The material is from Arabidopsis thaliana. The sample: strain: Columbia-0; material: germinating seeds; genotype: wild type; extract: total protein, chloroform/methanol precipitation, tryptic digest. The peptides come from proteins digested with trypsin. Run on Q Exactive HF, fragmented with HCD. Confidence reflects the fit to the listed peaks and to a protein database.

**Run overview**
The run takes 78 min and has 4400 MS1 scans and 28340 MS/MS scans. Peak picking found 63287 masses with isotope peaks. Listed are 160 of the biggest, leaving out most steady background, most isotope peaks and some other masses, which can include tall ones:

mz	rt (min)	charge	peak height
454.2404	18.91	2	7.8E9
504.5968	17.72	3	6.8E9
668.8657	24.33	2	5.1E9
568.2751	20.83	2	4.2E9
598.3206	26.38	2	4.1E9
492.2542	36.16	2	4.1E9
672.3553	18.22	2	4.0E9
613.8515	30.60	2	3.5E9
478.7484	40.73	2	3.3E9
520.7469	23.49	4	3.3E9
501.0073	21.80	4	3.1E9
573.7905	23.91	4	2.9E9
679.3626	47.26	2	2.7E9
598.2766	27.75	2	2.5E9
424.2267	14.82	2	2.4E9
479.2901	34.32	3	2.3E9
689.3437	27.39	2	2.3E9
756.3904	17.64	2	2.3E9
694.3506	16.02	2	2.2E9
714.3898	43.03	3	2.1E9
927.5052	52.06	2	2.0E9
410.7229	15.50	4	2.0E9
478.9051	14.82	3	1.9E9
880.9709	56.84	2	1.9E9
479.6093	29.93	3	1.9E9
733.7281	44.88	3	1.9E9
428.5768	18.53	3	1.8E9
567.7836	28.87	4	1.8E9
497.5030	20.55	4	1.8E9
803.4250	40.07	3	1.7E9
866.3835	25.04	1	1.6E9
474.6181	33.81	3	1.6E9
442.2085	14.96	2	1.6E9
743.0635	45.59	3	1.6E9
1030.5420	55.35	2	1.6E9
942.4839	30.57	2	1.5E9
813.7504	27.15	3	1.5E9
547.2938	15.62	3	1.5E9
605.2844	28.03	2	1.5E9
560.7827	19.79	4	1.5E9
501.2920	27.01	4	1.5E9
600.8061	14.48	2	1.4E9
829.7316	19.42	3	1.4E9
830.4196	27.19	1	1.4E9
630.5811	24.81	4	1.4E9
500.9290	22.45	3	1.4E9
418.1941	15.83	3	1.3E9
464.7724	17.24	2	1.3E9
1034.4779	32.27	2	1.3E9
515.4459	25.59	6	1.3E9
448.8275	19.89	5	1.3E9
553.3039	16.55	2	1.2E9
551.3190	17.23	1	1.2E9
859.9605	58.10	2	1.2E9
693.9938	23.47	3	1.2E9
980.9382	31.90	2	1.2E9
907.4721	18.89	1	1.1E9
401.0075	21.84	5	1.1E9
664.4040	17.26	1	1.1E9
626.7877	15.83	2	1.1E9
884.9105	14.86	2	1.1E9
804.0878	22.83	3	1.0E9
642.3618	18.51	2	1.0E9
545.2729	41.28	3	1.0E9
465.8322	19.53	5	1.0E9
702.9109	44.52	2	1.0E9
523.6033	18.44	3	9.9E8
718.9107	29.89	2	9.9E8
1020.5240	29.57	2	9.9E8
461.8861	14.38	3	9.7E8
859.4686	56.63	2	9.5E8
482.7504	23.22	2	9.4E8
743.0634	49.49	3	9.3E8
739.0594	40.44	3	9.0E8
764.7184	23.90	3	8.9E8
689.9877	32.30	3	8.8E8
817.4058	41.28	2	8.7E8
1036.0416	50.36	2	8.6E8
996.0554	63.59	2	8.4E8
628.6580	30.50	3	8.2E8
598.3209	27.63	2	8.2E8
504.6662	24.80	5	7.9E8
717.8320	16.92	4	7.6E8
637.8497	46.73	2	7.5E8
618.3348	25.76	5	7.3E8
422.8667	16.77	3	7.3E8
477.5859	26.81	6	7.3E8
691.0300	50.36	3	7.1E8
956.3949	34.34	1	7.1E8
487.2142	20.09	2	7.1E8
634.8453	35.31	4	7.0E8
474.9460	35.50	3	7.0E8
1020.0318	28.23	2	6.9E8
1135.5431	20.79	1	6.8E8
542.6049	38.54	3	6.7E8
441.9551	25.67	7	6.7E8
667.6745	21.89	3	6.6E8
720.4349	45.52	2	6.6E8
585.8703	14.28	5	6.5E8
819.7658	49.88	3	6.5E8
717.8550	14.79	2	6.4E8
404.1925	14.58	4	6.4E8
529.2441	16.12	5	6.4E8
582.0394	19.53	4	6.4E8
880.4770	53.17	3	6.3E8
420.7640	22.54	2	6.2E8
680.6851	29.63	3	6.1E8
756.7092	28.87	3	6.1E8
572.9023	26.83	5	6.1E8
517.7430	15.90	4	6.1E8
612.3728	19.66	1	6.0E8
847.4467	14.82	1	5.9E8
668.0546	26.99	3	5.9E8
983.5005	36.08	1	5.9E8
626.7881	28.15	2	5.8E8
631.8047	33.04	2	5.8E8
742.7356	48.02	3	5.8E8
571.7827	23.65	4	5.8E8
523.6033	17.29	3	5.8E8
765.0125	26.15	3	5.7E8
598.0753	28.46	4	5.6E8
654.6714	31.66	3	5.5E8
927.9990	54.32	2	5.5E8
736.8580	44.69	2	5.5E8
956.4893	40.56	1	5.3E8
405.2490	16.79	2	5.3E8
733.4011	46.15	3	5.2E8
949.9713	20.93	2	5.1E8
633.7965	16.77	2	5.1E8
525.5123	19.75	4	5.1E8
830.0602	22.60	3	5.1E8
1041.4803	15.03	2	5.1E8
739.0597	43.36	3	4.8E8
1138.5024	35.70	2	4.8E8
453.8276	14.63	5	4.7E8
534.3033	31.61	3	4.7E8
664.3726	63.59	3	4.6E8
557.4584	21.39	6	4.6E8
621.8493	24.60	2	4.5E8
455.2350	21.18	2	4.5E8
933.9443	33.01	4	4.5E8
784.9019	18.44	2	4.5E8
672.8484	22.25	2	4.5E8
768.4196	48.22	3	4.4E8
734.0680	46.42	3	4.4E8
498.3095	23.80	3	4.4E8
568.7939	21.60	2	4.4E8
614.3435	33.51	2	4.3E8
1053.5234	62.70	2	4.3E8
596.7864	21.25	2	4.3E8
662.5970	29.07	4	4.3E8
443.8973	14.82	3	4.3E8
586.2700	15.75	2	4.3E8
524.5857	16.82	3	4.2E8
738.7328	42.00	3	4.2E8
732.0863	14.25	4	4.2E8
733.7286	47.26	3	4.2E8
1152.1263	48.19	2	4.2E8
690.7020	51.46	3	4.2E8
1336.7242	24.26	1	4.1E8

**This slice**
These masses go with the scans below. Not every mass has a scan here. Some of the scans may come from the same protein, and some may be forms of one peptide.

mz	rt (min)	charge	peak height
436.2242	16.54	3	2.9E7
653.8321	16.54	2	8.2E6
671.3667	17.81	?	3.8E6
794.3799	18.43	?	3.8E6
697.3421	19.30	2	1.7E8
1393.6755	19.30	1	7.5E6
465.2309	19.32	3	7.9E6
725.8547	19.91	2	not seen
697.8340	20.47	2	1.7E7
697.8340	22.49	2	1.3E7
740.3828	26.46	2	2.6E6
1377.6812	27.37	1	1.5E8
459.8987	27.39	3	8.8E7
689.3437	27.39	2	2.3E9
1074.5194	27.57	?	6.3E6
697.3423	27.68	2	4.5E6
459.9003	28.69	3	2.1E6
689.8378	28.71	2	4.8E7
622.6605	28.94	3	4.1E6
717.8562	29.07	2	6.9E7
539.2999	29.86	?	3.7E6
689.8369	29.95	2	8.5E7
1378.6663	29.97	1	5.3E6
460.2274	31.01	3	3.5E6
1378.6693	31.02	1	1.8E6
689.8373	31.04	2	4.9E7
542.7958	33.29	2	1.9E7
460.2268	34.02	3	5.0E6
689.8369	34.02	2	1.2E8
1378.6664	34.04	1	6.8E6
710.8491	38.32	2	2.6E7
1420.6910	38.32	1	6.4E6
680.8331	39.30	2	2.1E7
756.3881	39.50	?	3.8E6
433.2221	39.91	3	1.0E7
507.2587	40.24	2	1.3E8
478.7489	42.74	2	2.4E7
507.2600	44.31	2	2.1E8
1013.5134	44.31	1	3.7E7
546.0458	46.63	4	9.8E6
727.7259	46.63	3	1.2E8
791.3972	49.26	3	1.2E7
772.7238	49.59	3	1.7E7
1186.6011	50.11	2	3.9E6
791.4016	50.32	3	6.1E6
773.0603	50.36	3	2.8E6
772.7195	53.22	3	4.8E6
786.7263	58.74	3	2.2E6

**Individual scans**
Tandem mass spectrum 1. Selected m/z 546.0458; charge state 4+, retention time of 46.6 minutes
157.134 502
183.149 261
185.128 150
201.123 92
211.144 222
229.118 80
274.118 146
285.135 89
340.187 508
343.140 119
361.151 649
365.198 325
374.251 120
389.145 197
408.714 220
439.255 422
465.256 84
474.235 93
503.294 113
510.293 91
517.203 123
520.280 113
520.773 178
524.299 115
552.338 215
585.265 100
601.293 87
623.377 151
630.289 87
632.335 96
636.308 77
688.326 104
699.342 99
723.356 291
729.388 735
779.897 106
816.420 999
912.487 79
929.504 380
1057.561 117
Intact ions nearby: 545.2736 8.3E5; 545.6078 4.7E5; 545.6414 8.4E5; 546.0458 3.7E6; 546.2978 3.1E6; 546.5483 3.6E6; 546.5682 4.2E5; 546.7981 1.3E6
Hits:
1. ALPLEVISN[Ammonia-loss]GFQISPEEARK	35%
2. ALPLEVISNGFQ[Ammonia-loss]ISPEEARK	35%
These differ only in where the modification sits.
Protein: 12S seed storage protein CRC (CRC, Q96318), if the peptide is right
Labelled peaks, taking the likeliest candidate: y3+ 374.251, y4+ 503.294, y5+ 632.335, y6+ 729.388, y6++ 365.198, y7+ 816.420, y7++ 408.714, y8+ 929.504, y8++ 465.256, y9+ 1057.561, y13++ 723.356, y14++ 779.897, b2+ 185.128, b6+ 623.377, y8-NH3+ 912.487, y9-H2O++ 520.280, y9-NH3++ 520.773, a2+ 157.134, LP-CO internal 183.149, IS internal 201.123, LP internal 211.144, EV internal 229.118, PLE internal 340.187, SN[Ammonia-loss]GF internal 389.145, PLEV internal 439.255, PLEVI internal 552.338

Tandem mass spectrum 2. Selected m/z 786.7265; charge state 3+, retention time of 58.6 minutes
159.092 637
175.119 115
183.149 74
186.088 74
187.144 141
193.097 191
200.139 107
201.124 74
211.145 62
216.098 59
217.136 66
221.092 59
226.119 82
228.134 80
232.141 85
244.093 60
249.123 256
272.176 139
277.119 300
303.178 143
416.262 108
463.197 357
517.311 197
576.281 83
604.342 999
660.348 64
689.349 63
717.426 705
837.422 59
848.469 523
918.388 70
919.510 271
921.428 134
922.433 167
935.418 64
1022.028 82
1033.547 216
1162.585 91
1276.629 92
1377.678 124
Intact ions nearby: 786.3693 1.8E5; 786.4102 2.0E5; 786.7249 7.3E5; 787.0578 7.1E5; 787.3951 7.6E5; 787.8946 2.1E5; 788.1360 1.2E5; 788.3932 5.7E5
Hits: no reliable match

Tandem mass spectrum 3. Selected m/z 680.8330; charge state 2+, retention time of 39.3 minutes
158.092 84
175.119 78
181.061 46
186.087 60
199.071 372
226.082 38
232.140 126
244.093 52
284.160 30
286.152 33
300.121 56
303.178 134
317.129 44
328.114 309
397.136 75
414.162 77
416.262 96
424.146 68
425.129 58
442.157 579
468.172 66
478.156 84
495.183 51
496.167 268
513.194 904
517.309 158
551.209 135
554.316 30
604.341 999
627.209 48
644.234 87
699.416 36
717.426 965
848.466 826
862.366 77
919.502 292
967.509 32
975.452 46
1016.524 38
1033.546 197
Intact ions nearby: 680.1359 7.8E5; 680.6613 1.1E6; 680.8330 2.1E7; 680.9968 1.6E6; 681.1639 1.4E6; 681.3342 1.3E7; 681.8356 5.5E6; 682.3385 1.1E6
Hits:
1. TN[Ammonia-loss]ENAMISTLAGR	75%
Protein: 12S seed storage protein CRC (CRC, Q96318), if the peptide is right
Labelled peaks: y1+ 175.119, y2+ 232.140, y3+ 303.178, y4+ 416.262, y5+ 517.309, y6+ 604.341, y7+ 717.426, y8+ 848.466, y9+ 919.502, y10+ 1033.546, b2+ 199.071, b3+ 328.114, b4+ 442.157, b5+ 513.194, b6+ 644.234, y1-NH3+ 158.092, y3-NH3+ 286.152, y7-H2O+ 699.416, y10-NH3+ 1016.524, b2-H2O+ 181.061, b4-H2O+ 424.146, b4-NH3+ 425.129, b5-H2O+ 495.183, b5-NH3+ 496.167, b6-NH3+ 627.209, a3+ 300.121, a4+ 414.162, NA internal 186.087, EN-H2O internal 226.082, EN internal 244.093, NAM internal 317.129

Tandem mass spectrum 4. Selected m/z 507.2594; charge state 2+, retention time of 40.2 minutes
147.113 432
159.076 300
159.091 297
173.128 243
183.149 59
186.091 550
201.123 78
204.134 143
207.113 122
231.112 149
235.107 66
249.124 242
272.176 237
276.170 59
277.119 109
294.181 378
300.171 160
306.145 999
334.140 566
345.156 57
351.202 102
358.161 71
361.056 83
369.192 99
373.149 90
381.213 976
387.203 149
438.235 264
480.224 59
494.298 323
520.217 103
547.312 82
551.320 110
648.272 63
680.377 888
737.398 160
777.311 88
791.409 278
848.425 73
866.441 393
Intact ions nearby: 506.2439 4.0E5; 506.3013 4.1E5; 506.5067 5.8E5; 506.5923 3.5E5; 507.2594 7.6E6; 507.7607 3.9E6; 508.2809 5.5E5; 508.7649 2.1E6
Hits:
1. FE[Carbamidomethyl]WISFK	45%
2. [Carbamidomethyl]-FEWISFK	30%
These differ only in where the modification sits.
Protein: 12S seed storage protein CRC (CRC, Q96318) (or a close relative), if the peptide is right
Labelled peaks, taking the likeliest candidate: y1+ 147.113, y2+ 294.181, y3+ 381.213, y4+ 494.298, y5+ 680.377, y6+ 866.441, b2+ 334.140, b3+ 520.217, y2-H2O+ 276.170, y6-H2O+ 848.425, a2+ 306.145, IS-CO internal 173.128, IS internal 201.123, SF-CO internal 207.113, SF internal 235.107, WI-CO internal 272.176, WI internal 300.171, E[Carbamidomethyl]W-CO internal 345.156, WIS-H2O internal 369.192, E[Carbamidomethyl]W internal 373.149, WIS internal 387.203, Imm-W 159.091

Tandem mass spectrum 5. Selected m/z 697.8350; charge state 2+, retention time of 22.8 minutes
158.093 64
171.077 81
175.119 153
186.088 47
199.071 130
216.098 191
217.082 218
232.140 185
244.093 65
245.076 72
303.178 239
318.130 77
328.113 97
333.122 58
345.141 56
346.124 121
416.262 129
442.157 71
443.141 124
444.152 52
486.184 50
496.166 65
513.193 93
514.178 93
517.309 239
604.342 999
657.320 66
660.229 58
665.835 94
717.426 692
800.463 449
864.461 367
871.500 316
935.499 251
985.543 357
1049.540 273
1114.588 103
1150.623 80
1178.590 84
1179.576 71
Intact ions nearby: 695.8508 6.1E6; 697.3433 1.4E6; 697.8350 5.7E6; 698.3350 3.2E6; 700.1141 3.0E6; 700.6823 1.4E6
Hits:
1. TN[Deamidated]ENAM[Oxidation]ISTLAGR	95%
Protein: 12S seed storage protein CRC (CRC, Q96318)
Labelled peaks: y1+ 175.119, y2+ 232.140, y3+ 303.178, y4+ 416.262, y5+ 517.309, y6+ 604.342, y7+ 717.426, y8+ 864.461, y9+ 935.499, y10+ 1049.540, y11+ 1178.590, b2+ 217.082, b3+ 346.124, y1-NH3+ 158.093, y8-CH4SO+ 800.463, y9-CH4SO+ 871.500, y10-CH4SO+ 985.543, y11-CH4SO+ 1114.588, b2-H2O+ 199.071, b3-H2O+ 328.113, b4-H2O+ 442.157, b4-NH3+ 443.141, b5-H2O+ 513.193, b5-NH3+ 514.178, b6-H2O+ 660.229, a3+ 318.130, p-CH4SO++ 665.835, NA internal 186.088, EN-CO internal 216.098, EN internal 244.093, N[Deamidated]E internal 245.076, NAM[Oxidation] internal 333.122

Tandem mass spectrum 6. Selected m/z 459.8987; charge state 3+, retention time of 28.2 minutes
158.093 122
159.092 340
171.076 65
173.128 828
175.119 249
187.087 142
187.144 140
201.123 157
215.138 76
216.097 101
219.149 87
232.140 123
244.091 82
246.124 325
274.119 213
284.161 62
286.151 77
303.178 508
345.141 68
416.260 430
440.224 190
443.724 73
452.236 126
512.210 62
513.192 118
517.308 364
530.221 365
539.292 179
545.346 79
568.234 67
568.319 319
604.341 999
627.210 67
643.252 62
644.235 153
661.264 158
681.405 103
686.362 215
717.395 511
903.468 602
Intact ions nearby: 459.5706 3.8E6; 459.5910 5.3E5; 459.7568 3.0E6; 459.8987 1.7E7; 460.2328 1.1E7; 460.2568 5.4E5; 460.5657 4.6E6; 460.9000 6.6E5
Against scan 5, this peptide measures about 16.98 Da lighter. The peaks in common include scan 5's y1+, y2+, y3+, y4+, y5+ and y6+.
Hits:
1. TNENAMISTLAGR	99%
Protein: 12S seed storage protein CRC (CRC, Q96318)
Labelled peaks: y1+ 175.119, y2+ 232.140, y3+ 303.178, y4+ 416.260, y5+ 517.308, y6+ 604.341, b2+ 216.097, b3+ 345.141, b5+ 530.221, b6+ 661.264, y1-NH3+ 158.093, y3-NH3+ 286.151, b5-H2O+ 512.210, b5-NH3+ 513.192, b6-H2O+ 643.252, b6-NH3+ 644.235, IS-CO internal 173.128, TL-CO internal 187.144, IS internal 201.123, TL internal 215.138, NE internal 244.091

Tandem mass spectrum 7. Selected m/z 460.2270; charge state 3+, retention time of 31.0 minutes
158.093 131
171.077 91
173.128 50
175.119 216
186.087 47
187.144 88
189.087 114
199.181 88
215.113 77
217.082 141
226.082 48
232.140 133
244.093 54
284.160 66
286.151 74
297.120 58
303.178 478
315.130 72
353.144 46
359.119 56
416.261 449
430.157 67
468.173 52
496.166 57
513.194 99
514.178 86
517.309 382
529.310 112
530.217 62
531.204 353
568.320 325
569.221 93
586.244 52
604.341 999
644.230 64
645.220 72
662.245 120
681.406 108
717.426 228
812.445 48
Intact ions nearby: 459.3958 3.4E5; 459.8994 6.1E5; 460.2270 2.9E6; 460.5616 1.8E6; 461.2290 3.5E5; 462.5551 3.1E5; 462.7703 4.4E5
Relative to scan 6, this peptide measures about 0.98 Da heavier. Shared peaks include that scan's y1+, y2+, y3+, y4+, y5+ and y6+. Moved by the same mass: that scan's b2+ to 217.082, b5+ to 531.204, b6+ to 662.245.
Hits:
1. TN[Deamidated]ENAMISTLAGR	95%
Protein: 12S seed storage protein CRC (CRC, Q96318)
Labelled peaks: y1+ 175.119, y2+ 232.140, y3+ 303.178, y4+ 416.261, y5+ 517.309, y6+ 604.341, y7+ 717.426, b2+ 217.082, b5+ 531.204, b6+ 662.245, y1-NH3+ 158.093, y2-NH3+ 215.113, y3-NH3+ 286.151, b5-H2O+ 513.194, b5-NH3+ 514.178, b6-H2O+ 644.230, b6-NH3+ 645.220, a2+ 189.087, NA internal 186.087, EN-H2O internal 226.082, EN internal 244.093, ENA-H2O internal 297.120, ENA internal 315.130, N[Deamidated]EN internal 359.119, N[Deamidated]ENA internal 430.157

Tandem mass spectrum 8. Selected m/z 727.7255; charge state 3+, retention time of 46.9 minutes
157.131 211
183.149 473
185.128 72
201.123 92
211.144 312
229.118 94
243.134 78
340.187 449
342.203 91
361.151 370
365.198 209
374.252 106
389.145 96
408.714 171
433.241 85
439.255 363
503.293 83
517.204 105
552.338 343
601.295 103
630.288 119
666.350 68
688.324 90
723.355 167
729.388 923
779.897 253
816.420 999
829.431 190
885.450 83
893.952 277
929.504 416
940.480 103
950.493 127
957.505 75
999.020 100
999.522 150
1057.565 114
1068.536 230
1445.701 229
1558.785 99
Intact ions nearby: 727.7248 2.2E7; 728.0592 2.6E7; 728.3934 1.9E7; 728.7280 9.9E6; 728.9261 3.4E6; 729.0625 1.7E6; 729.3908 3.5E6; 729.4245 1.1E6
Hits:
1. ALPLEVISN[Ammonia-loss]GFQISPEEARK	70%
Protein: 12S seed storage protein CRC (CRC, Q96318), if the peptide is right
Labelled peaks: y3+ 374.252, y4+ 503.293, y6+ 729.388, y6++ 365.198, y7+ 816.420, y7++ 408.714, y8+ 929.504, y9+ 1057.565, y13+ 1445.701, y13++ 723.355, y14+ 1558.785, y14++ 779.897, y15++ 829.431, y16++ 893.952, y17++ 950.493, y18++ 999.020, y18+++ 666.350, b2+ 185.128, a2+ 157.131, LP-CO internal 183.149, IS internal 201.123, LP internal 211.144, EV internal 229.118, LE internal 243.134, PLE internal 340.187, LEV internal 342.203, SN[Ammonia-loss]GF internal 389.145, PLEV internal 439.255, PLEVI internal 552.338, y18++ 13C 999.522

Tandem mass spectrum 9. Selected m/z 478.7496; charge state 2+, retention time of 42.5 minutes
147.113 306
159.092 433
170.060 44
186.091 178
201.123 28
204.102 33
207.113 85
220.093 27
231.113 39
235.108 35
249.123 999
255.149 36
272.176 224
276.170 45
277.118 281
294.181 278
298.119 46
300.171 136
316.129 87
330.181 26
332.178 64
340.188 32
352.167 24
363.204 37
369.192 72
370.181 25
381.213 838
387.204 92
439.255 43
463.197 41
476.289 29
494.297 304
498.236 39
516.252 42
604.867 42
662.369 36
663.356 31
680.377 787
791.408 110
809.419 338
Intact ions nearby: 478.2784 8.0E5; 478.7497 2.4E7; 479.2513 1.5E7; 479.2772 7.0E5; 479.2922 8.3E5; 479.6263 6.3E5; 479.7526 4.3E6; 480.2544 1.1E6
Hits:
1. FEWISFK	99%
Protein: 12S seed storage protein CRC (CRC, Q96318) (or a close relative)
Labelled peaks: y1+ 147.113, y2+ 294.181, y3+ 381.213, y4+ 494.297, y5+ 680.377, y6+ 809.419, b2+ 277.118, b3+ 463.197, y2-H2O+ 276.170, y3-H2O+ 363.204, y4-H2O+ 476.289, y5-H2O+ 662.369, y5-NH3+ 663.356, y5-NH3++ 332.178, y6-H2O+ 791.408, a2+ 249.123, IS internal 201.123, SF-CO internal 207.113, SF internal 235.108, WI-CO internal 272.176, EW-H2O internal 298.119, WI internal 300.171, EW internal 316.129, WIS-H2O internal 369.192, WIS internal 387.204, Imm-W 159.092

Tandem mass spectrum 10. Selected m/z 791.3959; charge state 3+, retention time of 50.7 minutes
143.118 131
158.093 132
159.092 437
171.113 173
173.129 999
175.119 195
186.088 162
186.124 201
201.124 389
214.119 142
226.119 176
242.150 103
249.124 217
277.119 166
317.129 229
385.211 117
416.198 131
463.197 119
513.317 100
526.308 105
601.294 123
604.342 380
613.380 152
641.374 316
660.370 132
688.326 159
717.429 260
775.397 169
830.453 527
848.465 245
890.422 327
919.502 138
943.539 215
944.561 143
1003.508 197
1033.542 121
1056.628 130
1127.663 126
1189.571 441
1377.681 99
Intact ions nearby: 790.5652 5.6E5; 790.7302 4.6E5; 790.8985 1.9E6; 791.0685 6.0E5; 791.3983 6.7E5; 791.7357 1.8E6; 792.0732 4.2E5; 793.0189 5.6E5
Hits:
1. FEWISFK[Carbamidomethyl]TNENAMISTLAGR	35%
Protein: 12S seed storage protein CRC (CRC, Q96318), if the peptide is right
Labelled peaks: y1+ 175.119, y6+ 604.342, y7+ 717.429, y8+ 848.465, y9+ 919.502, y10+ 1033.542, y13+ 1377.681, b2+ 277.119, b3+ 463.197, y1-NH3+ 158.093, y8-H2O+ 830.453, a2+ 249.124, LAG internal 242.150, NAM internal 317.129, Imm-W 159.092

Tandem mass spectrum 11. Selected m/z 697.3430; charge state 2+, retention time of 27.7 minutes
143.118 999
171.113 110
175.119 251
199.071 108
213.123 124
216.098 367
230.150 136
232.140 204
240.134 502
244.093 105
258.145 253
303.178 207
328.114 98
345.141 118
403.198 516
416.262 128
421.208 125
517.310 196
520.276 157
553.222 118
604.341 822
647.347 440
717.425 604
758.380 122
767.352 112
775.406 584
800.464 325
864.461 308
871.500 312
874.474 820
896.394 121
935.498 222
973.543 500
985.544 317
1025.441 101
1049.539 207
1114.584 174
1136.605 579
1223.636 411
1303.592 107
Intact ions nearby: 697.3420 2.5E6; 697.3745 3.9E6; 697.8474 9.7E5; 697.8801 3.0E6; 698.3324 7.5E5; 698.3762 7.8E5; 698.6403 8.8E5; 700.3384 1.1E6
Against scan 5, the neutral mass is about 0.98 Da lighter. The peaks in common include scan 5's y3+, y4+, y5+, y6+, y7+, y8+, y9+ and y10+. Moved by the same mass: that scan's b2+ to 216.098, b3+ to 345.141.
Hits:
1. TNENAM[Oxidation]ISTLAGR	99%
Protein: 12S seed storage protein CRC (CRC, Q96318)
Labelled peaks: y1+ 175.119, y2+ 232.140, y3+ 303.178, y4+ 416.262, y5+ 517.310, y6+ 604.341, y7+ 717.425, y8+ 864.461, y9+ 935.498, y10+ 1049.539, b2+ 216.098, b3+ 345.141, y8-CH4SO+ 800.464, y9-CH4SO+ 871.500, y10-CH4SO+ 985.544, y11-CH4SO+ 1114.584, b2-NH3+ 199.071, b3-NH3+ 328.114

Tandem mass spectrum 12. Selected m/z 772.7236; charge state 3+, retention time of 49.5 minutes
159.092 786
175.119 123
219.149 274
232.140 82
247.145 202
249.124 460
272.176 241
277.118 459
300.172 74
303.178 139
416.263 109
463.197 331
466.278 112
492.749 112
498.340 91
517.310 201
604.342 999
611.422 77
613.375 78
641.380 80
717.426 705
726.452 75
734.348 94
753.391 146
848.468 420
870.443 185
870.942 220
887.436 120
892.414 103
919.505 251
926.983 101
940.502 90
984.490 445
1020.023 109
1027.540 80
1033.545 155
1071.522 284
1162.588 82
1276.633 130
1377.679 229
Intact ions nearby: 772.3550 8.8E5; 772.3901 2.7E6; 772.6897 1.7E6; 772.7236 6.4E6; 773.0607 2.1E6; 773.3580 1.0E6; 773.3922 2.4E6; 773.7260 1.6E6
Hits:
1. FEWISFKTNENAMISTLAGR isolated at M+1	99%
Protein: 12S seed storage protein CRC (CRC, Q96318)
Labelled peaks: y1+ 175.119, y2+ 232.140, y3+ 303.178, y4+ 416.263, y5+ 517.310, y6+ 604.342, y7+ 717.426, y8+ 848.468, y9+ 919.505, y10+ 1033.545, y11+ 1162.588, y12+ 1276.633, y13+ 1377.679, y14++ 753.391, y16++ 870.443, y17++ 926.983, y18++ 1020.023, b2+ 277.118, b3+ 463.197, b12++ 734.348, a2+ 249.124, WI-CO internal 272.176, WI internal 300.172, Imm-W 159.092, y16++ 13C 870.942

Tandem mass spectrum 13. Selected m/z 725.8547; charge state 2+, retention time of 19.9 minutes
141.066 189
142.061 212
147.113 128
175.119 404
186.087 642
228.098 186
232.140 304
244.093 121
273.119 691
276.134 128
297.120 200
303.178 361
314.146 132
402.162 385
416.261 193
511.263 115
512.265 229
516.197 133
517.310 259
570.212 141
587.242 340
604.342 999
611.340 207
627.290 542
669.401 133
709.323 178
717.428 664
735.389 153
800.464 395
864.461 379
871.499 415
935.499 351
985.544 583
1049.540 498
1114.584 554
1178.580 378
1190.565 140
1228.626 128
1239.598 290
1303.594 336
Compared with scan 11, this peptide measures about 57.02 Da heavier. Shared peaks include that scan's y3+, y4+, y5+, y6+, y7+, y8+, y9+ and y10+. Moved by the same mass: that scan's b2+ to 273.119, b3+ to 402.162.
Hits:
1. [Carbamidomethyl]-TNENAM[Oxidation]ISTLAGR	70%
Protein: 12S seed storage protein CRC (CRC, Q96318), if the peptide is right
Labelled peaks: y1+ 175.119, y2+ 232.140, y3+ 303.178, y4+ 416.261, y5+ 517.310, y6+ 604.342, y7+ 717.428, y8+ 864.461, y9+ 935.499, y10+ 1049.540, y11+ 1178.580, b2+ 273.119, b3+ 402.162, b5+ 587.242, y8-CH4SO+ 800.464, y9-CH4SO+ 871.499, y10-CH4SO+ 985.544, y11-CH4SO+ 1114.584, y12-CH4SO+ 1228.626, b5-NH3+ 570.212, NA internal 186.087, NE internal 244.093

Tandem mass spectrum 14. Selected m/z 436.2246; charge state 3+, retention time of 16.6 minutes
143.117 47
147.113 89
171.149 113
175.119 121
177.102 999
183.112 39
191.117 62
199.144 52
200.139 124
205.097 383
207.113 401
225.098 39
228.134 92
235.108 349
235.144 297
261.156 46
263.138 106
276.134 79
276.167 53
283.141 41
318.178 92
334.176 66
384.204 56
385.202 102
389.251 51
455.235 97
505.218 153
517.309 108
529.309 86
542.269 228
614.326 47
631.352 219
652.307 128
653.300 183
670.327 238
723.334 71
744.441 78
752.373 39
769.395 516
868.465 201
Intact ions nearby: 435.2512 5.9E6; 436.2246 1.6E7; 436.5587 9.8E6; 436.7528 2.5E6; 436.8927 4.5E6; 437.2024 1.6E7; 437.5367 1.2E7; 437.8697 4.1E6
Hits:
1. GFAYVVQSHGNK	99%
Protein: 12S seed storage protein CRC (CRC, Q96318)
Labelled peaks: y1+ 147.113, y2+ 261.156, y3+ 318.178, y4+ 455.235, y5+ 542.269, y6+ 670.327, y7+ 769.395, y7++ 385.202, y8+ 868.465, b2+ 205.097, b3+ 276.134, y6-NH3+ 653.300, y7-NH3+ 752.373, a2+ 177.102, VV-CO internal 171.149, VV internal 199.144, VQ-CO internal 200.139, AY-CO internal 207.113, SH internal 225.098, VQ internal 228.134, AY internal 235.108, YV-CO internal 235.144, YV internal 263.138, AYV internal 334.176

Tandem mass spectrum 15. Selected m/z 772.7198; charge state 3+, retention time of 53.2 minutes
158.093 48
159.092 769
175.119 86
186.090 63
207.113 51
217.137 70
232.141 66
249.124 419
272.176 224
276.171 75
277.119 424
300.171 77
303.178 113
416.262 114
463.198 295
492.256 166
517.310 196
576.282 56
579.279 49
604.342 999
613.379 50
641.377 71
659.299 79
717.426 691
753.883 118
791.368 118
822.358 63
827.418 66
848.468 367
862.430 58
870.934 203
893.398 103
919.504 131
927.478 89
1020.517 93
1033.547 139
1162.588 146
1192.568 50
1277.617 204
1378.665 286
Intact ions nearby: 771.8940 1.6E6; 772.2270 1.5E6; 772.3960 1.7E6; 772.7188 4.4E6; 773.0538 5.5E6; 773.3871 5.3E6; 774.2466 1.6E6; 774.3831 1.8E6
Against scan 7, the neutral mass is about 937.48 Da heavier. Recurring here: that scan's y1+, y2+, y3+, y4+, y5+, y6+ and y7+.
Hits:
1. FEWISFKTN[Deamidated]ENAMISTLAGR	99%
Protein: 12S seed storage protein CRC (CRC, Q96318)
Labelled peaks: y1+ 175.119, y2+ 232.141, y3+ 303.178, y4+ 416.262, y5+ 517.310, y6+ 604.342, y7+ 717.426, y8+ 848.468, y9+ 919.504, y10+ 1033.547, y11+ 1162.588, y12+ 1277.617, y13+ 1378.665, y14++ 753.883, y15++ 827.418, y16++ 870.934, y17++ 927.478, y18++ 1020.517, b2+ 277.119, b3+ 463.198, b4+ 576.282, y1-NH3+ 158.093, a2+ 249.124, WI-CO internal 272.176, FK internal 276.171, WI internal 300.171, Imm-W 159.092

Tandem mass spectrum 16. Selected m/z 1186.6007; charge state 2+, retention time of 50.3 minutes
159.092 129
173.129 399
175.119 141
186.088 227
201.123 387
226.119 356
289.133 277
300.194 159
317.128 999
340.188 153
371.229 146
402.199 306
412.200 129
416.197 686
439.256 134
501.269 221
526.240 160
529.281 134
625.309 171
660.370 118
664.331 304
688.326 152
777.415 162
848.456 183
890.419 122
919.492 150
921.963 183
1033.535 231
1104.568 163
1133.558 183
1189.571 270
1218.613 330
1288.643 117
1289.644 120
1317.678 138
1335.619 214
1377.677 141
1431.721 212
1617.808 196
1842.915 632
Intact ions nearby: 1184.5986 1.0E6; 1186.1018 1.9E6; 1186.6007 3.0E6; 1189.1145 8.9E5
Hits:
1. FEWISFK[Carbamidomethyl]TNENAMISTLAGR	20%
2. [Carbamidomethyl]-FEWISFKTNENAMISTLAGR	10%
These differ only in where the modification sits.
Protein: 12S seed storage protein CRC (CRC, Q96318), if the peptide is right
Labelled peaks, taking the likeliest candidate: y1+ 175.119, y8+ 848.456, y9+ 919.492, y10+ 1033.535, y13+ 1377.677, y16-NH3++ 890.419, Imm-W 159.092

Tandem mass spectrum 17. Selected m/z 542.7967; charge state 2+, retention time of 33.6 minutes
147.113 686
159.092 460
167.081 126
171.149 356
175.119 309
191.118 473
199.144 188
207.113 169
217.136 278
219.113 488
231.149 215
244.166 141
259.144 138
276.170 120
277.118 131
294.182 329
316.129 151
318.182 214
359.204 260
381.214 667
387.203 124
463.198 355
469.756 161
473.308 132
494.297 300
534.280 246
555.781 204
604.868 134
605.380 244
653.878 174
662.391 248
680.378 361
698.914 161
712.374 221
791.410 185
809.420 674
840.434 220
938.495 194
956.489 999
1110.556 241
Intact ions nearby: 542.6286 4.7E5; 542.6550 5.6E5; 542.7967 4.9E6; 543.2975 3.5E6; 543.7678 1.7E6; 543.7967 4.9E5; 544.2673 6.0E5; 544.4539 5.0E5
Compared with scan 9, this peptide measures about 128.09 Da heavier. Shared peaks include scan 9's y1+, y2+, y3+, y4+, y5+ and y6+.
Hits:
1. KFEWISFK	99%
Protein: 12S seed storage protein CRC (CRC, Q96318)
Labelled peaks: y1+ 147.113, y2+ 294.182, y3+ 381.214, y4+ 494.297, y5+ 680.378, y6+ 809.420, y7+ 956.489, b2+ 276.170, b6+ 791.410, b2-NH3+ 259.144, b3-H2O+ 387.203, p-NH3++ 534.280, FE internal 277.118, EW internal 316.129, FEW internal 463.198, Imm-W 159.092

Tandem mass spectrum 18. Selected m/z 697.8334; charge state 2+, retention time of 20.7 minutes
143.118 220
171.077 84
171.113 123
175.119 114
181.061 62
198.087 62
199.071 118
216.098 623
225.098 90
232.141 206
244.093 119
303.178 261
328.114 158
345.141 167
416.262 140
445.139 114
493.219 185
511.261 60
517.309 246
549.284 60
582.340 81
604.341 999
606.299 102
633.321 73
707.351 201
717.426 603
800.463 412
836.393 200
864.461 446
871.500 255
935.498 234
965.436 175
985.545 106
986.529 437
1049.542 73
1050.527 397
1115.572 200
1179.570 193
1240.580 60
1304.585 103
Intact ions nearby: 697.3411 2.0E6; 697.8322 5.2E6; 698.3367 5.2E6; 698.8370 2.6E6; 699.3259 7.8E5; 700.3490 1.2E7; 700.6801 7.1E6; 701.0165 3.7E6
The same precursor as scan 5, but 2 min earlier. A modification may sit on another residue here, which would move the fragments between the two sites. Recurring here: that scan's y2+, y3+, y4+, y5+, y6+, y7+, y8+ and y9+.
Hits:
1. TNEN[Deamidated]AM[Oxidation]ISTLAGR	99%
Protein: 12S seed storage protein CRC (CRC, Q96318)
Labelled peaks: y1+ 175.119, y2+ 232.141, y3+ 303.178, y4+ 416.262, y5+ 517.309, y6+ 604.341, y7+ 717.426, y8+ 864.461, y9+ 935.498, y10+ 1050.527, y11+ 1179.570, b2+ 216.098, b3+ 345.141, y8-CH4SO+ 800.463, y9-CH4SO+ 871.500, y10-CH4SO+ 986.529, y11-CH4SO+ 1115.572, b2-H2O+ 198.087, b2-NH3+ 199.071, b3-NH3+ 328.114, NE internal 244.093

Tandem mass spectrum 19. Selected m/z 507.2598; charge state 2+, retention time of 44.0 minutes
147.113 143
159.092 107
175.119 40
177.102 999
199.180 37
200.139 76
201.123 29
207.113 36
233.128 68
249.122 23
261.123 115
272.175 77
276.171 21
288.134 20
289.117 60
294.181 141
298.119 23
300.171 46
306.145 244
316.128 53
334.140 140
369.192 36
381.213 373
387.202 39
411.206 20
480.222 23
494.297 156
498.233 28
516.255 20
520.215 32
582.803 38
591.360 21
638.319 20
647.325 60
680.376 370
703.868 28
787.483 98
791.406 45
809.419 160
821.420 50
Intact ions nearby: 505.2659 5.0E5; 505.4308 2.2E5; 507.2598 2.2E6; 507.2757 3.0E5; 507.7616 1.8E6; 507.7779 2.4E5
Relative to scan 9, this peptide measures about 57.02 Da heavier. Recurring here: that scan's y1+, y2+, y3+, y4+, y5+ and y6+. Moved by the same mass: that scan's b2+ to 334.140, b3+ to 520.215.
Hits:
1. [Carbamidomethyl]-FEWISFK	85%
Protein: 12S seed storage protein CRC (CRC, Q96318) (or a close relative)
Labelled peaks: y1+ 147.113, y2+ 294.181, y3+ 381.213, y4+ 494.297, y5+ 680.376, y6+ 809.419, b2+ 334.140, b3+ 520.215, y2-H2O+ 276.171, y6-H2O+ 791.406, b2-H2O+ 316.128, a1+ 177.102, a2+ 306.145, IS internal 201.123, WI-CO internal 272.175, WI internal 300.171, WIS-H2O internal 369.192, WIS internal 387.202, Imm-W 159.092

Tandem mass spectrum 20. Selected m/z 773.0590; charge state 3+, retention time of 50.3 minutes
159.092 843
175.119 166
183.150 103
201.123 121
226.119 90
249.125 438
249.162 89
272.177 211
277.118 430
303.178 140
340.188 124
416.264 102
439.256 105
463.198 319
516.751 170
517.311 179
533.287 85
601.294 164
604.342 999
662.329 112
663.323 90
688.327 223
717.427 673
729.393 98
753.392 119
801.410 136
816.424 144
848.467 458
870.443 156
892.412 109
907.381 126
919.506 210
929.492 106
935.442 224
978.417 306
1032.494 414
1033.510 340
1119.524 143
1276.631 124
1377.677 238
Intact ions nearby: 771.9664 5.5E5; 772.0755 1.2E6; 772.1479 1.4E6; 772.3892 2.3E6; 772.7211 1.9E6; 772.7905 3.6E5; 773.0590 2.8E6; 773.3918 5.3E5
Hits:
1. FEWISFKTNENAMISTLAGR isolated at M+2	99%
Protein: 12S seed storage protein CRC (CRC, Q96318)
Labelled peaks: y1+ 175.119, y3+ 303.178, y4+ 416.264, y5+ 517.311, y6+ 604.342, y7+ 717.427, y8+ 848.467, y9+ 919.506, y12+ 1276.631, y13+ 1377.677, y14++ 753.392, y16++ 870.443, b2+ 277.118, b3+ 463.198, b18-H2O++ 1033.510, a2+ 249.125, IS internal 201.123, Imm-W 159.092

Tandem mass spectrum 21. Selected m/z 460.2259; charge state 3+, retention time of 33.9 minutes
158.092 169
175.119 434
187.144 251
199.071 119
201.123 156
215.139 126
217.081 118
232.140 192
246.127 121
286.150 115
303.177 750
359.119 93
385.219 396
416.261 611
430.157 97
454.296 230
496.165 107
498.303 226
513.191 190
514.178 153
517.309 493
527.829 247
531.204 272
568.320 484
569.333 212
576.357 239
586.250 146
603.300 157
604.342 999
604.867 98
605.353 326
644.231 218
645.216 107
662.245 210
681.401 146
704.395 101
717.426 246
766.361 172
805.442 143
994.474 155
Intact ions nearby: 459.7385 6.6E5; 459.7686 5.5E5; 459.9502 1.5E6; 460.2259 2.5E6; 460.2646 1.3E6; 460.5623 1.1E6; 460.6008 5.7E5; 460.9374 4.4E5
Same precursor as scan 7, but 3 min later. Shared peaks include scan 7's b6+, y1+, y2+, y3+, y4+, y5+, y6+ and y7+.
Hits:
1. TN[Deamidated]ENAMISTLAGR	95%
Protein: 12S seed storage protein CRC (CRC, Q96318)
Labelled peaks: y1+ 175.119, y2+ 232.140, y3+ 303.177, y4+ 416.261, y5+ 517.309, y6+ 604.342, y7+ 717.426, b2+ 217.081, b5+ 531.204, b6+ 662.245, y1-NH3+ 158.092, y3-NH3+ 286.150, b2-H2O+ 199.071, b5-H2O+ 513.191, b5-NH3+ 514.178, b6-H2O+ 644.231, b6-NH3+ 645.216, TL-CO internal 187.144, IS internal 201.123, TL internal 215.139, N[Deamidated]EN internal 359.119, N[Deamidated]ENA internal 430.157

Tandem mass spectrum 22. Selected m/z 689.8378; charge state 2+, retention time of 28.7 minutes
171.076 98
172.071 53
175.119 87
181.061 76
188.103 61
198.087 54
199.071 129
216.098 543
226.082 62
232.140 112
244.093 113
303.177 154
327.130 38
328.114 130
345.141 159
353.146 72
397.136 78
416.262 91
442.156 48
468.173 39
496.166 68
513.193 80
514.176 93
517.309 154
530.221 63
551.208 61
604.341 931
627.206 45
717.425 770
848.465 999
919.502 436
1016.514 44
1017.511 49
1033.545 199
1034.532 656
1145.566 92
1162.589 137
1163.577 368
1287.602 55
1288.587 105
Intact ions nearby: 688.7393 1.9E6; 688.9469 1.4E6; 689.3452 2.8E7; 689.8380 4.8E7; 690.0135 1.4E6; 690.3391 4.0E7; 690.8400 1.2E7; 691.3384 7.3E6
The same neutral mass as scan 7, in a different charge state, but 2 min earlier. A modification may sit on another residue here, which would move the fragments between the two sites. Recurring here: that scan's y1+, y2+, y3+, y4+, y5+, y6+ and y7+.
Hits:
1. TNEN[Deamidated]AMISTLAGR	85%
2. TNENAMISTLAGR isolated at M+1	15%
Deamidation and a 13C precursor both add about 1 Da.
Protein: 12S seed storage protein CRC (CRC, Q96318)
Labelled peaks, taking the likeliest candidate: y1+ 175.119, y2+ 232.140, y3+ 303.177, y4+ 416.262, y5+ 517.309, y6+ 604.341, y7+ 717.425, y8+ 848.465, y9+ 919.502, y10+ 1034.532, y11+ 1163.577, b2+ 216.098, b3+ 345.141, y10-H2O+ 1016.514, y10-NH3+ 1017.511, y11-H2O+ 1145.566, b2-H2O+ 198.087, b2-NH3+ 199.071, b3-H2O+ 327.130, b3-NH3+ 328.114, b4-H2O+ 442.156, b5-H2O+ 513.193, b5-NH3+ 514.176, a2+ 188.103, NE-H2O internal 226.082, NE internal 244.093

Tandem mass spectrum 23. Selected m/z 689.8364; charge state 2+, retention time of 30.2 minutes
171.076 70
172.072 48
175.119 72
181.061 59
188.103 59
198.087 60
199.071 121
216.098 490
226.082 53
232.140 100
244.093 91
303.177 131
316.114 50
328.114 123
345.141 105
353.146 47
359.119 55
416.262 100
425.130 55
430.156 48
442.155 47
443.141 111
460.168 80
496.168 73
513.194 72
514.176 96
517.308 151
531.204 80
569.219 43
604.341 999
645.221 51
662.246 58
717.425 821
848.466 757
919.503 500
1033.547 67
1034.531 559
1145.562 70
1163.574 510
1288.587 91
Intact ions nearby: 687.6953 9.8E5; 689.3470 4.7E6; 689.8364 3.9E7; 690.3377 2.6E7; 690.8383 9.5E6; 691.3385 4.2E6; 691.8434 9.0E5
The same neutral mass as scan 7, at another charge. A modification may sit on another residue here, which would move the fragments between the two sites. Shared peaks include scan 7's b6+, y1+, y2+, y3+, y4+, y5+, y6+ and y7+.
Hits:
1. TNEN[Deamidated]AMISTLAGR	99%
Protein: 12S seed storage protein CRC (CRC, Q96318)
Labelled peaks: y1+ 175.119, y2+ 232.140, y3+ 303.177, y4+ 416.262, y5+ 517.308, y6+ 604.341, y7+ 717.425, y8+ 848.466, y9+ 919.503, y10+ 1034.531, y11+ 1163.574, b2+ 216.098, b3+ 345.141, b4+ 460.168, b5+ 531.204, b6+ 662.246, y11-H2O+ 1145.562, b2-H2O+ 198.087, b2-NH3+ 199.071, b3-NH3+ 328.114, b4-H2O+ 442.155, b4-NH3+ 443.141, b5-H2O+ 513.194, b5-NH3+ 514.176, b6-NH3+ 645.221, a2+ 188.103, NE-H2O internal 226.082, NE internal 244.093, EN[Deamidated]A internal 316.114, NEN[Deamidated] internal 359.119, NEN[Deamidated]A internal 430.156

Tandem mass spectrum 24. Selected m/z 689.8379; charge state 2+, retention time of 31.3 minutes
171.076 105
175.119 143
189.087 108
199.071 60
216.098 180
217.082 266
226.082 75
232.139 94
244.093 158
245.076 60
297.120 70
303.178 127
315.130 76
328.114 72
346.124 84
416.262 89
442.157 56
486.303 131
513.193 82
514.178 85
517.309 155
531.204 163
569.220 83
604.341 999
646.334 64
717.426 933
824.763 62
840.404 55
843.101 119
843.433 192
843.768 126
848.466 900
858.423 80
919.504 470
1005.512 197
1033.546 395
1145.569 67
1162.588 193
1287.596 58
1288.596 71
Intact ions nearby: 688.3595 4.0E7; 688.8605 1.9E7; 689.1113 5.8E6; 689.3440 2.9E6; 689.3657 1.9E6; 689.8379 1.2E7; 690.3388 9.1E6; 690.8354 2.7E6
The same precursor as scan 22, but 3 min later. A modification may sit on another residue here, which would move the fragments between the two sites. Shared peaks include that scan's y2+, y3+, y4+, y5+, y6+, y7+, y8+ and y9+.
Hits:
1. TN[Deamidated]ENAMISTLAGR	95%
Protein: 12S seed storage protein CRC (CRC, Q96318)
Labelled peaks: y1+ 175.119, y2+ 232.139, y3+ 303.178, y4+ 416.262, y5+ 517.309, y6+ 604.341, y7+ 717.426, y8+ 848.466, y9+ 919.504, y10+ 1033.546, y11+ 1162.588, b2+ 217.082, b3+ 346.124, b5+ 531.204, y11-NH3+ 1145.569, b2-H2O+ 199.071, b3-H2O+ 328.114, b4-H2O+ 442.157, b5-H2O+ 513.193, b5-NH3+ 514.178, a2+ 189.087, EN-CO internal 216.098, EN-H2O internal 226.082, EN internal 244.093, N[Deamidated]E internal 245.076, ENA-H2O internal 297.120, ENA internal 315.130

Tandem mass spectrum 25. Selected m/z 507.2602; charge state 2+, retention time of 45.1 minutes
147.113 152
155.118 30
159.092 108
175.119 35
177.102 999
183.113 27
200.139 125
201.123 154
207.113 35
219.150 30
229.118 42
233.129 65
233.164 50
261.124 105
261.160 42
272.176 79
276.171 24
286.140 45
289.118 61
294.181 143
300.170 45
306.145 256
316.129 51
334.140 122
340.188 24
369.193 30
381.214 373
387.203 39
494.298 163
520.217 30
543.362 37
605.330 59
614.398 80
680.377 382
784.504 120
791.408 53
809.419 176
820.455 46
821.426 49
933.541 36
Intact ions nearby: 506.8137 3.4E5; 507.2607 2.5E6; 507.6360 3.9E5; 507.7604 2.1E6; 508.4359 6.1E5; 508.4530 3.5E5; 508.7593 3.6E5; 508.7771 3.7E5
Same precursor as scan 19. Recurring here: scan 19's b2+, b3+, y1+, y2+, y3+, y4+, y5+ and y6+.
Hits:
1. [Carbamidomethyl]-FEWISFK	85%
Protein: 12S seed storage protein CRC (CRC, Q96318) (or a close relative)
Labelled peaks: y1+ 147.113, y2+ 294.181, y3+ 381.214, y4+ 494.298, y5+ 680.377, y6+ 809.419, b2+ 334.140, b3+ 520.217, y2-H2O+ 276.171, y6-H2O+ 791.408, b2-H2O+ 316.129, a1+ 177.102, a2+ 306.145, IS-H2O internal 183.113, IS internal 201.123, WI-CO internal 272.176, WI internal 300.170, WIS-H2O internal 369.193, WIS internal 387.203, Imm-W 159.092

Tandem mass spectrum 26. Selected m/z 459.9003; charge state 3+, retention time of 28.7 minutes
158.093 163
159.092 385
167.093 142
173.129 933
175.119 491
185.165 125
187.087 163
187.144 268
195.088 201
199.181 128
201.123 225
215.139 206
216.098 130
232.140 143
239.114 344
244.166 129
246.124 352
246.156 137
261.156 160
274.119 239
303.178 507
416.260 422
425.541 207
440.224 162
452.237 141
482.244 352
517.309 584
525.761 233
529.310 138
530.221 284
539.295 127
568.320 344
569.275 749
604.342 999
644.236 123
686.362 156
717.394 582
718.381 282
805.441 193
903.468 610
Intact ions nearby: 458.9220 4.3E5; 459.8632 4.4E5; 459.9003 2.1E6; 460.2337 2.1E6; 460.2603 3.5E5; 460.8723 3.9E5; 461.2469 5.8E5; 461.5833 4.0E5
The same precursor as scan 6. The peaks in common include scan 6's b2+, b5+, y1+, y2+, y3+, y4+, y5+ and y6+.
Hits:
1. TNENAMISTLAGR	99%
Protein: 12S seed storage protein CRC (CRC, Q96318)
Labelled peaks: y1+ 175.119, y2+ 232.140, y3+ 303.178, y4+ 416.260, y5+ 517.309, y6+ 604.342, b2+ 216.098, b5+ 530.221, y1-NH3+ 158.093, b6-NH3+ 644.236

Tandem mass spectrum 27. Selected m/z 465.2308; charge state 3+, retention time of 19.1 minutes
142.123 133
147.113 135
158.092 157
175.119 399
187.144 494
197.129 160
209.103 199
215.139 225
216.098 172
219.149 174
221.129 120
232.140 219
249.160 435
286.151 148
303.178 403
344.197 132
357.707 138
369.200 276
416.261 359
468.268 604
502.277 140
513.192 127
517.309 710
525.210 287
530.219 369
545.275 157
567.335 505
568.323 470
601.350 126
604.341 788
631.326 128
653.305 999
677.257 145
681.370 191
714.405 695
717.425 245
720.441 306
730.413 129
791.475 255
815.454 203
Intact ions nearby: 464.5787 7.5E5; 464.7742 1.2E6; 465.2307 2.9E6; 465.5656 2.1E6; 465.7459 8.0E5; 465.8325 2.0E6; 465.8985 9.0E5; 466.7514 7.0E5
The same neutral mass as scan 11, in a different charge state, but 9 min earlier. The peaks in common include that scan's b2+, y1+, y2+, y3+, y4+, y5+, y6+ and y7+.
Hits:
1. TNENAM[Oxidation]ISTLAGR	99%
Protein: 12S seed storage protein CRC (CRC, Q96318)
Labelled peaks: y1+ 175.119, y2+ 232.140, y3+ 303.178, y4+ 416.261, y5+ 517.309, y6+ 604.341, y7+ 717.425, b2+ 216.098, b5+ 530.219, b6+ 677.257, y1-NH3+ 158.092, y3-NH3+ 286.151, b5-NH3+ 513.192

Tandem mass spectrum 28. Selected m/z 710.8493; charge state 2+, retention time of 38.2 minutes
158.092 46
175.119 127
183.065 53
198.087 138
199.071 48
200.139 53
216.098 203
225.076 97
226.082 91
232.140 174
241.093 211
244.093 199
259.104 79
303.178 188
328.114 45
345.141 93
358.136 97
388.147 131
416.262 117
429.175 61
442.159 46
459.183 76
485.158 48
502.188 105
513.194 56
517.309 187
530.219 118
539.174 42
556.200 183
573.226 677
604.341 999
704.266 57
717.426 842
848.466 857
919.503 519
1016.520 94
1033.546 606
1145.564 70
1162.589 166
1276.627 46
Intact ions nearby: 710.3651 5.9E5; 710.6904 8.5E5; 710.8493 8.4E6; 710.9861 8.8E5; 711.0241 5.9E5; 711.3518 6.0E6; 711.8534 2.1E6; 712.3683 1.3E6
Against scan 26, the neutral mass is about 43.00 Da heavier. Recurring here: scan 26's y1+, y2+, y3+, y4+, y5+ and y6+. Moved by the same mass: scan 26's b2+ to 259.104, b5+ to 573.226.
Hits:
1. [Carbamyl]-TNENAMISTLAGR	90%
Protein: 12S seed storage protein CRC (CRC, Q96318)
Labelled peaks: y1+ 175.119, y2+ 232.140, y3+ 303.178, y4+ 416.262, y5+ 517.309, y6+ 604.341, y7+ 717.426, y8+ 848.466, y9+ 919.503, y10+ 1033.546, y11+ 1162.589, y12+ 1276.627, b2+ 259.104, b3+ 388.147, b4+ 502.188, b5+ 573.226, b6+ 704.266, y1-NH3+ 158.092, y10-NH3+ 1016.520, y11-NH3+ 1145.564, b2-H2O+ 241.093, b4-NH3+ 485.158, b5-NH3+ 556.200, NE-CO internal 216.098, NE-H2O internal 226.082, NE internal 244.093, NEN internal 358.136, NENA internal 429.175

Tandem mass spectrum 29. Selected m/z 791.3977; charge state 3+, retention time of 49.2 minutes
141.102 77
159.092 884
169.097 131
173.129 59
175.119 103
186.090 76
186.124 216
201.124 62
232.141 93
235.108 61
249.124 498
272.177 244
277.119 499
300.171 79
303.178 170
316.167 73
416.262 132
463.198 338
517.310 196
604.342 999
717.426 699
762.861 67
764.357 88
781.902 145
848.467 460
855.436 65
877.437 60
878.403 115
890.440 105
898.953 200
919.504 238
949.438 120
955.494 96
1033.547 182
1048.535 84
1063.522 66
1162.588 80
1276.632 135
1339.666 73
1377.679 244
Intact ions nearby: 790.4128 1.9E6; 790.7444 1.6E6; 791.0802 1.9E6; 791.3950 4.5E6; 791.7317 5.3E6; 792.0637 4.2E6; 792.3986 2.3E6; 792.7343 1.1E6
Against scan 15, the neutral mass is about 56.03 Da heavier. Shared peaks include scan 15's y4+, y5+, y6+, y7+, y8+, y9+, y10+ and y11+. Moved by the same mass, divided by the ion's charge: that scan's y14++ to 781.902, y15++ to 855.436, y16++ to 898.953, y17++ to 955.494, y18++ to 1048.535.
Hits:
1. FEWISFK[Carbamidomethyl]TNENAMISTLAGR	90%
Protein: 12S seed storage protein CRC (CRC, Q96318)
Labelled peaks: y1+ 175.119, y2+ 232.141, y3+ 303.178, y4+ 416.262, y5+ 517.310, y6+ 604.342, y7+ 717.426, y8+ 848.467, y9+ 919.504, y10+ 1033.547, y11+ 1162.588, y12+ 1276.632, y13+ 1377.679, y14++ 781.902, y15++ 855.436, y16++ 898.953, y17++ 955.494, y18++ 1048.535, b2+ 277.119, b3+ 463.198, b12++ 762.861, y16-NH3++ 890.440, a2+ 249.124, IS-CO internal 173.129, IS internal 201.124, SF internal 235.108, WI-CO internal 272.177, WI internal 300.171, AMI internal 316.167, Imm-W 159.092

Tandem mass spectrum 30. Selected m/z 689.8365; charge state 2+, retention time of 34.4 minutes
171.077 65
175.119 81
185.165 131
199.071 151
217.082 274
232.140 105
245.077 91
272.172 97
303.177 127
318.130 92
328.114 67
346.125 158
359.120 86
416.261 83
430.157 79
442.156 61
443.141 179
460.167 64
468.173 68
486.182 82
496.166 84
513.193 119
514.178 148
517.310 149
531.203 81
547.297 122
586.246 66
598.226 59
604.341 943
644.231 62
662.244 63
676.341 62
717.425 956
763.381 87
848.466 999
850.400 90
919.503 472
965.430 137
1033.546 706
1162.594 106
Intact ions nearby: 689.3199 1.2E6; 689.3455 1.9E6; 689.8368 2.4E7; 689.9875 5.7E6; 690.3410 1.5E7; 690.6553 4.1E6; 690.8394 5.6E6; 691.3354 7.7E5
Same precursor as scan 23, but 4 min later. A modification may sit on another residue here, which would move the fragments between the two sites. The peaks in common include that scan's y2+, y3+, y4+, y5+, y6+, y7+, y8+ and y9+.
Hits:
1. TN[Deamidated]ENAMISTLAGR	98%
Protein: 12S seed storage protein CRC (CRC, Q96318)
Labelled peaks: y1+ 175.119, y2+ 232.140, y3+ 303.177, y4+ 416.261, y5+ 517.310, y6+ 604.341, y7+ 717.425, y8+ 848.466, y9+ 919.503, y10+ 1033.546, y11+ 1162.594, b2+ 217.082, b3+ 346.125, b4+ 460.167, b5+ 531.203, b6+ 662.244, b2-H2O+ 199.071, b3-H2O+ 328.114, b4-H2O+ 442.156, b4-NH3+ 443.141, b5-H2O+ 513.193, b5-NH3+ 514.178, b6-H2O+ 644.231, a3+ 318.130, N[Deamidated]E internal 245.077, N[Deamidated]EN internal 359.120, N[Deamidated]ENA internal 430.157

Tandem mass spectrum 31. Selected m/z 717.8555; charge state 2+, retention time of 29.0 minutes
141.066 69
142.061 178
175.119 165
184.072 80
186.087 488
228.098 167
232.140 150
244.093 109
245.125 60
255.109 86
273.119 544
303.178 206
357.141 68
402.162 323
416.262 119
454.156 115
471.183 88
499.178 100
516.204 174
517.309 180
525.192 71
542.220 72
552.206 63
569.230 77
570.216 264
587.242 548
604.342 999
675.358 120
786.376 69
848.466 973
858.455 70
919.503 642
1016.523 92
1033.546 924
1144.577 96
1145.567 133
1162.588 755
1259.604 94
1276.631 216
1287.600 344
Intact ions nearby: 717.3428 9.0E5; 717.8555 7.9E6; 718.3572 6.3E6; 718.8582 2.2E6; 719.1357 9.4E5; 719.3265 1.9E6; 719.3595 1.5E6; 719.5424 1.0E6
Against scan 26, the neutral mass is about 57.02 Da heavier. Recurring here: scan 26's y1+, y2+, y3+, y4+, y5+ and y6+. Shifted by that mass: scan 26's b2+ to 273.119, b5+ to 587.242.
Hits:
1. [Carbamidomethyl]-TNENAMISTLAGR	60%
Protein: 12S seed storage protein CRC (CRC, Q96318), if the peptide is right
Labelled peaks: y1+ 175.119, y2+ 232.140, y3+ 303.178, y4+ 416.262, y5+ 517.309, y6+ 604.342, y8+ 848.466, y9+ 919.503, y10+ 1033.546, y11+ 1162.588, y12+ 1276.631, b2+ 273.119, b3+ 402.162, b4+ 516.204, b5+ 587.242, y10-NH3+ 1016.523, y11-H2O+ 1144.577, y11-NH3+ 1145.567, y12-NH3+ 1259.604, b2-H2O+ 255.109, b4-NH3+ 499.178, b5-H2O+ 569.230, b5-NH3+ 570.216, a2+ 245.125, NA internal 186.087, NE internal 244.093

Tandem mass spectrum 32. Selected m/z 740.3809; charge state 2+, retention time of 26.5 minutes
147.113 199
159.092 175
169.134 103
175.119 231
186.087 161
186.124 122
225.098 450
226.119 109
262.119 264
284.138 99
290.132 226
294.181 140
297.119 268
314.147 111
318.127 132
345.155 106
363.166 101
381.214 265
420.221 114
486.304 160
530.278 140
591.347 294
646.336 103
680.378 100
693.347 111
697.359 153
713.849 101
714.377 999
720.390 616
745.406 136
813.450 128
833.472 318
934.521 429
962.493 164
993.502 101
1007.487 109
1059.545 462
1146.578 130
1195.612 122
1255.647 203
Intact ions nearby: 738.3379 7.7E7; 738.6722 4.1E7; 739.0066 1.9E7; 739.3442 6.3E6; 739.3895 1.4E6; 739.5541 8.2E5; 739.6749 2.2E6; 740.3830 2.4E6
Compared with scan 17, the neutral mass is about 395.17 Da heavier. The peaks in common include scan 17's y1+, y2+, y3+ and y5+.
Hits:
1. SHGNKFEWISFK	65%
Protein: 12S seed storage protein CRC (CRC, Q96318), if the peptide is right
Labelled peaks: y1+ 147.113, y2+ 294.181, y3+ 381.214, y5+ 680.378, y10+ 1255.647, b2+ 225.098, Imm-W 159.092

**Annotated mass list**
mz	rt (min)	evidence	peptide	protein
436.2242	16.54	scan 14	GFAYVVQSHGNK	CRC
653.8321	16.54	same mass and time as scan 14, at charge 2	GFAYVVQSHGNK	CRC
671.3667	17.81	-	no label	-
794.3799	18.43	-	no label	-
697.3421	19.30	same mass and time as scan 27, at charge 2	TNENAM[Oxidation]ISTLAGR	CRC
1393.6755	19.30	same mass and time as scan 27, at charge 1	TNENAM[Oxidation]ISTLAGR	CRC
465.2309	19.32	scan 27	TNENAM[Oxidation]ISTLAGR	CRC
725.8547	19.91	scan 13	[Carbamidomethyl]-TNENAM[Oxidation]ISTLAGR (uncertain)	CRC, if the peptide is right
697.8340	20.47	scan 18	TNEN[Deamidated]AM[Oxidation]ISTLAGR	CRC
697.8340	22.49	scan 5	TN[Deamidated]ENAM[Oxidation]ISTLAGR	CRC
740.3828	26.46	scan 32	SHGNKFEWISFK (uncertain)	CRC, if the peptide is right
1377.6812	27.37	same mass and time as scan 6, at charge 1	TNENAMISTLAGR	CRC
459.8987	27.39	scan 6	TNENAMISTLAGR	CRC
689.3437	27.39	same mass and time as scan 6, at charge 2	TNENAMISTLAGR	CRC
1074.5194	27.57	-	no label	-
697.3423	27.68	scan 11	TNENAM[Oxidation]ISTLAGR	CRC
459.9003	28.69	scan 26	TNENAMISTLAGR	CRC
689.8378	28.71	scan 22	TNEN[Deamidated]AMISTLAGR	CRC
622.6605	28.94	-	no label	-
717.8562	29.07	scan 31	[Carbamidomethyl]-TNENAMISTLAGR (uncertain)	CRC, if the peptide is right
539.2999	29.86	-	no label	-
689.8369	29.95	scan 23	TNEN[Deamidated]AMISTLAGR	CRC
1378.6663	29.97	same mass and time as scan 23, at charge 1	TNEN[Deamidated]AMISTLAGR	CRC
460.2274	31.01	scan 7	TN[Deamidated]ENAMISTLAGR	CRC
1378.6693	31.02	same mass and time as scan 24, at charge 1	TN[Deamidated]ENAMISTLAGR	CRC
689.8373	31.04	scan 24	TN[Deamidated]ENAMISTLAGR	CRC
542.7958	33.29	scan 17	KFEWISFK	CRC
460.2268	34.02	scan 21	TN[Deamidated]ENAMISTLAGR	CRC
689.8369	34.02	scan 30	TN[Deamidated]ENAMISTLAGR	CRC
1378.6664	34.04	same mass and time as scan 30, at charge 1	TN[Deamidated]ENAMISTLAGR	CRC
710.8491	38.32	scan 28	[Carbamyl]-TNENAMISTLAGR	CRC
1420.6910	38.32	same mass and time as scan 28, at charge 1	[Carbamyl]-TNENAMISTLAGR	CRC
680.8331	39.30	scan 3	TN[Ammonia-loss]ENAMISTLAGR (uncertain)	CRC, if the peptide is right
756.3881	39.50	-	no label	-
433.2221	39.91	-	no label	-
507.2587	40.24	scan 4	FE[Carbamidomethyl]WISFK (only a guess)	CRC (or a close relative), if the peptide is right
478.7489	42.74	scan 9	FEWISFK	CRC (or a close relative)
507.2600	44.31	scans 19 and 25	[Carbamidomethyl]-FEWISFK	CRC (or a close relative)
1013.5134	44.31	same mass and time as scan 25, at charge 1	[Carbamidomethyl]-FEWISFK	CRC (or a close relative)
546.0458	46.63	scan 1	ALPLEVISN[Ammonia-loss]GFQISPEEARK (only a guess)	CRC, if the peptide is right
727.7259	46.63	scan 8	ALPLEVISN[Ammonia-loss]GFQISPEEARK (uncertain)	CRC, if the peptide is right
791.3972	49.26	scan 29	FEWISFK[Carbamidomethyl]TNENAMISTLAGR	CRC
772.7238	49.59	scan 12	FEWISFKTNENAMISTLAGR isolated at M+1	CRC
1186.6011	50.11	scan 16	FEWISFK[Carbamidomethyl]TNENAMISTLAGR (only a guess)	CRC, if the peptide is right
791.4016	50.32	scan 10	FEWISFK[Carbamidomethyl]TNENAMISTLAGR (only a guess)	CRC, if the peptide is right
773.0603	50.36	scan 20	FEWISFKTNENAMISTLAGR isolated at M+2	CRC
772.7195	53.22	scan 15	FEWISFKTN[Deamidated]ENAMISTLAGR	CRC
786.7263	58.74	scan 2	no label	-

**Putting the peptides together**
- Scans 5, 6, 7, 9, 11, 12, 14, 15, 17, 18, 19, 20, 21, 22, 23, 24, 25, 26, 27, 28, 29 and 30: 5 peptides of 12S seed storage protein CRC (CRC, Q96318). These scans cover residues 440-471 of its 524 residues. 1 of the peptides could also come from a close relative. Scans 1, 3, 4, 8, 10, 13, 16, 31 and 32 may belong here too.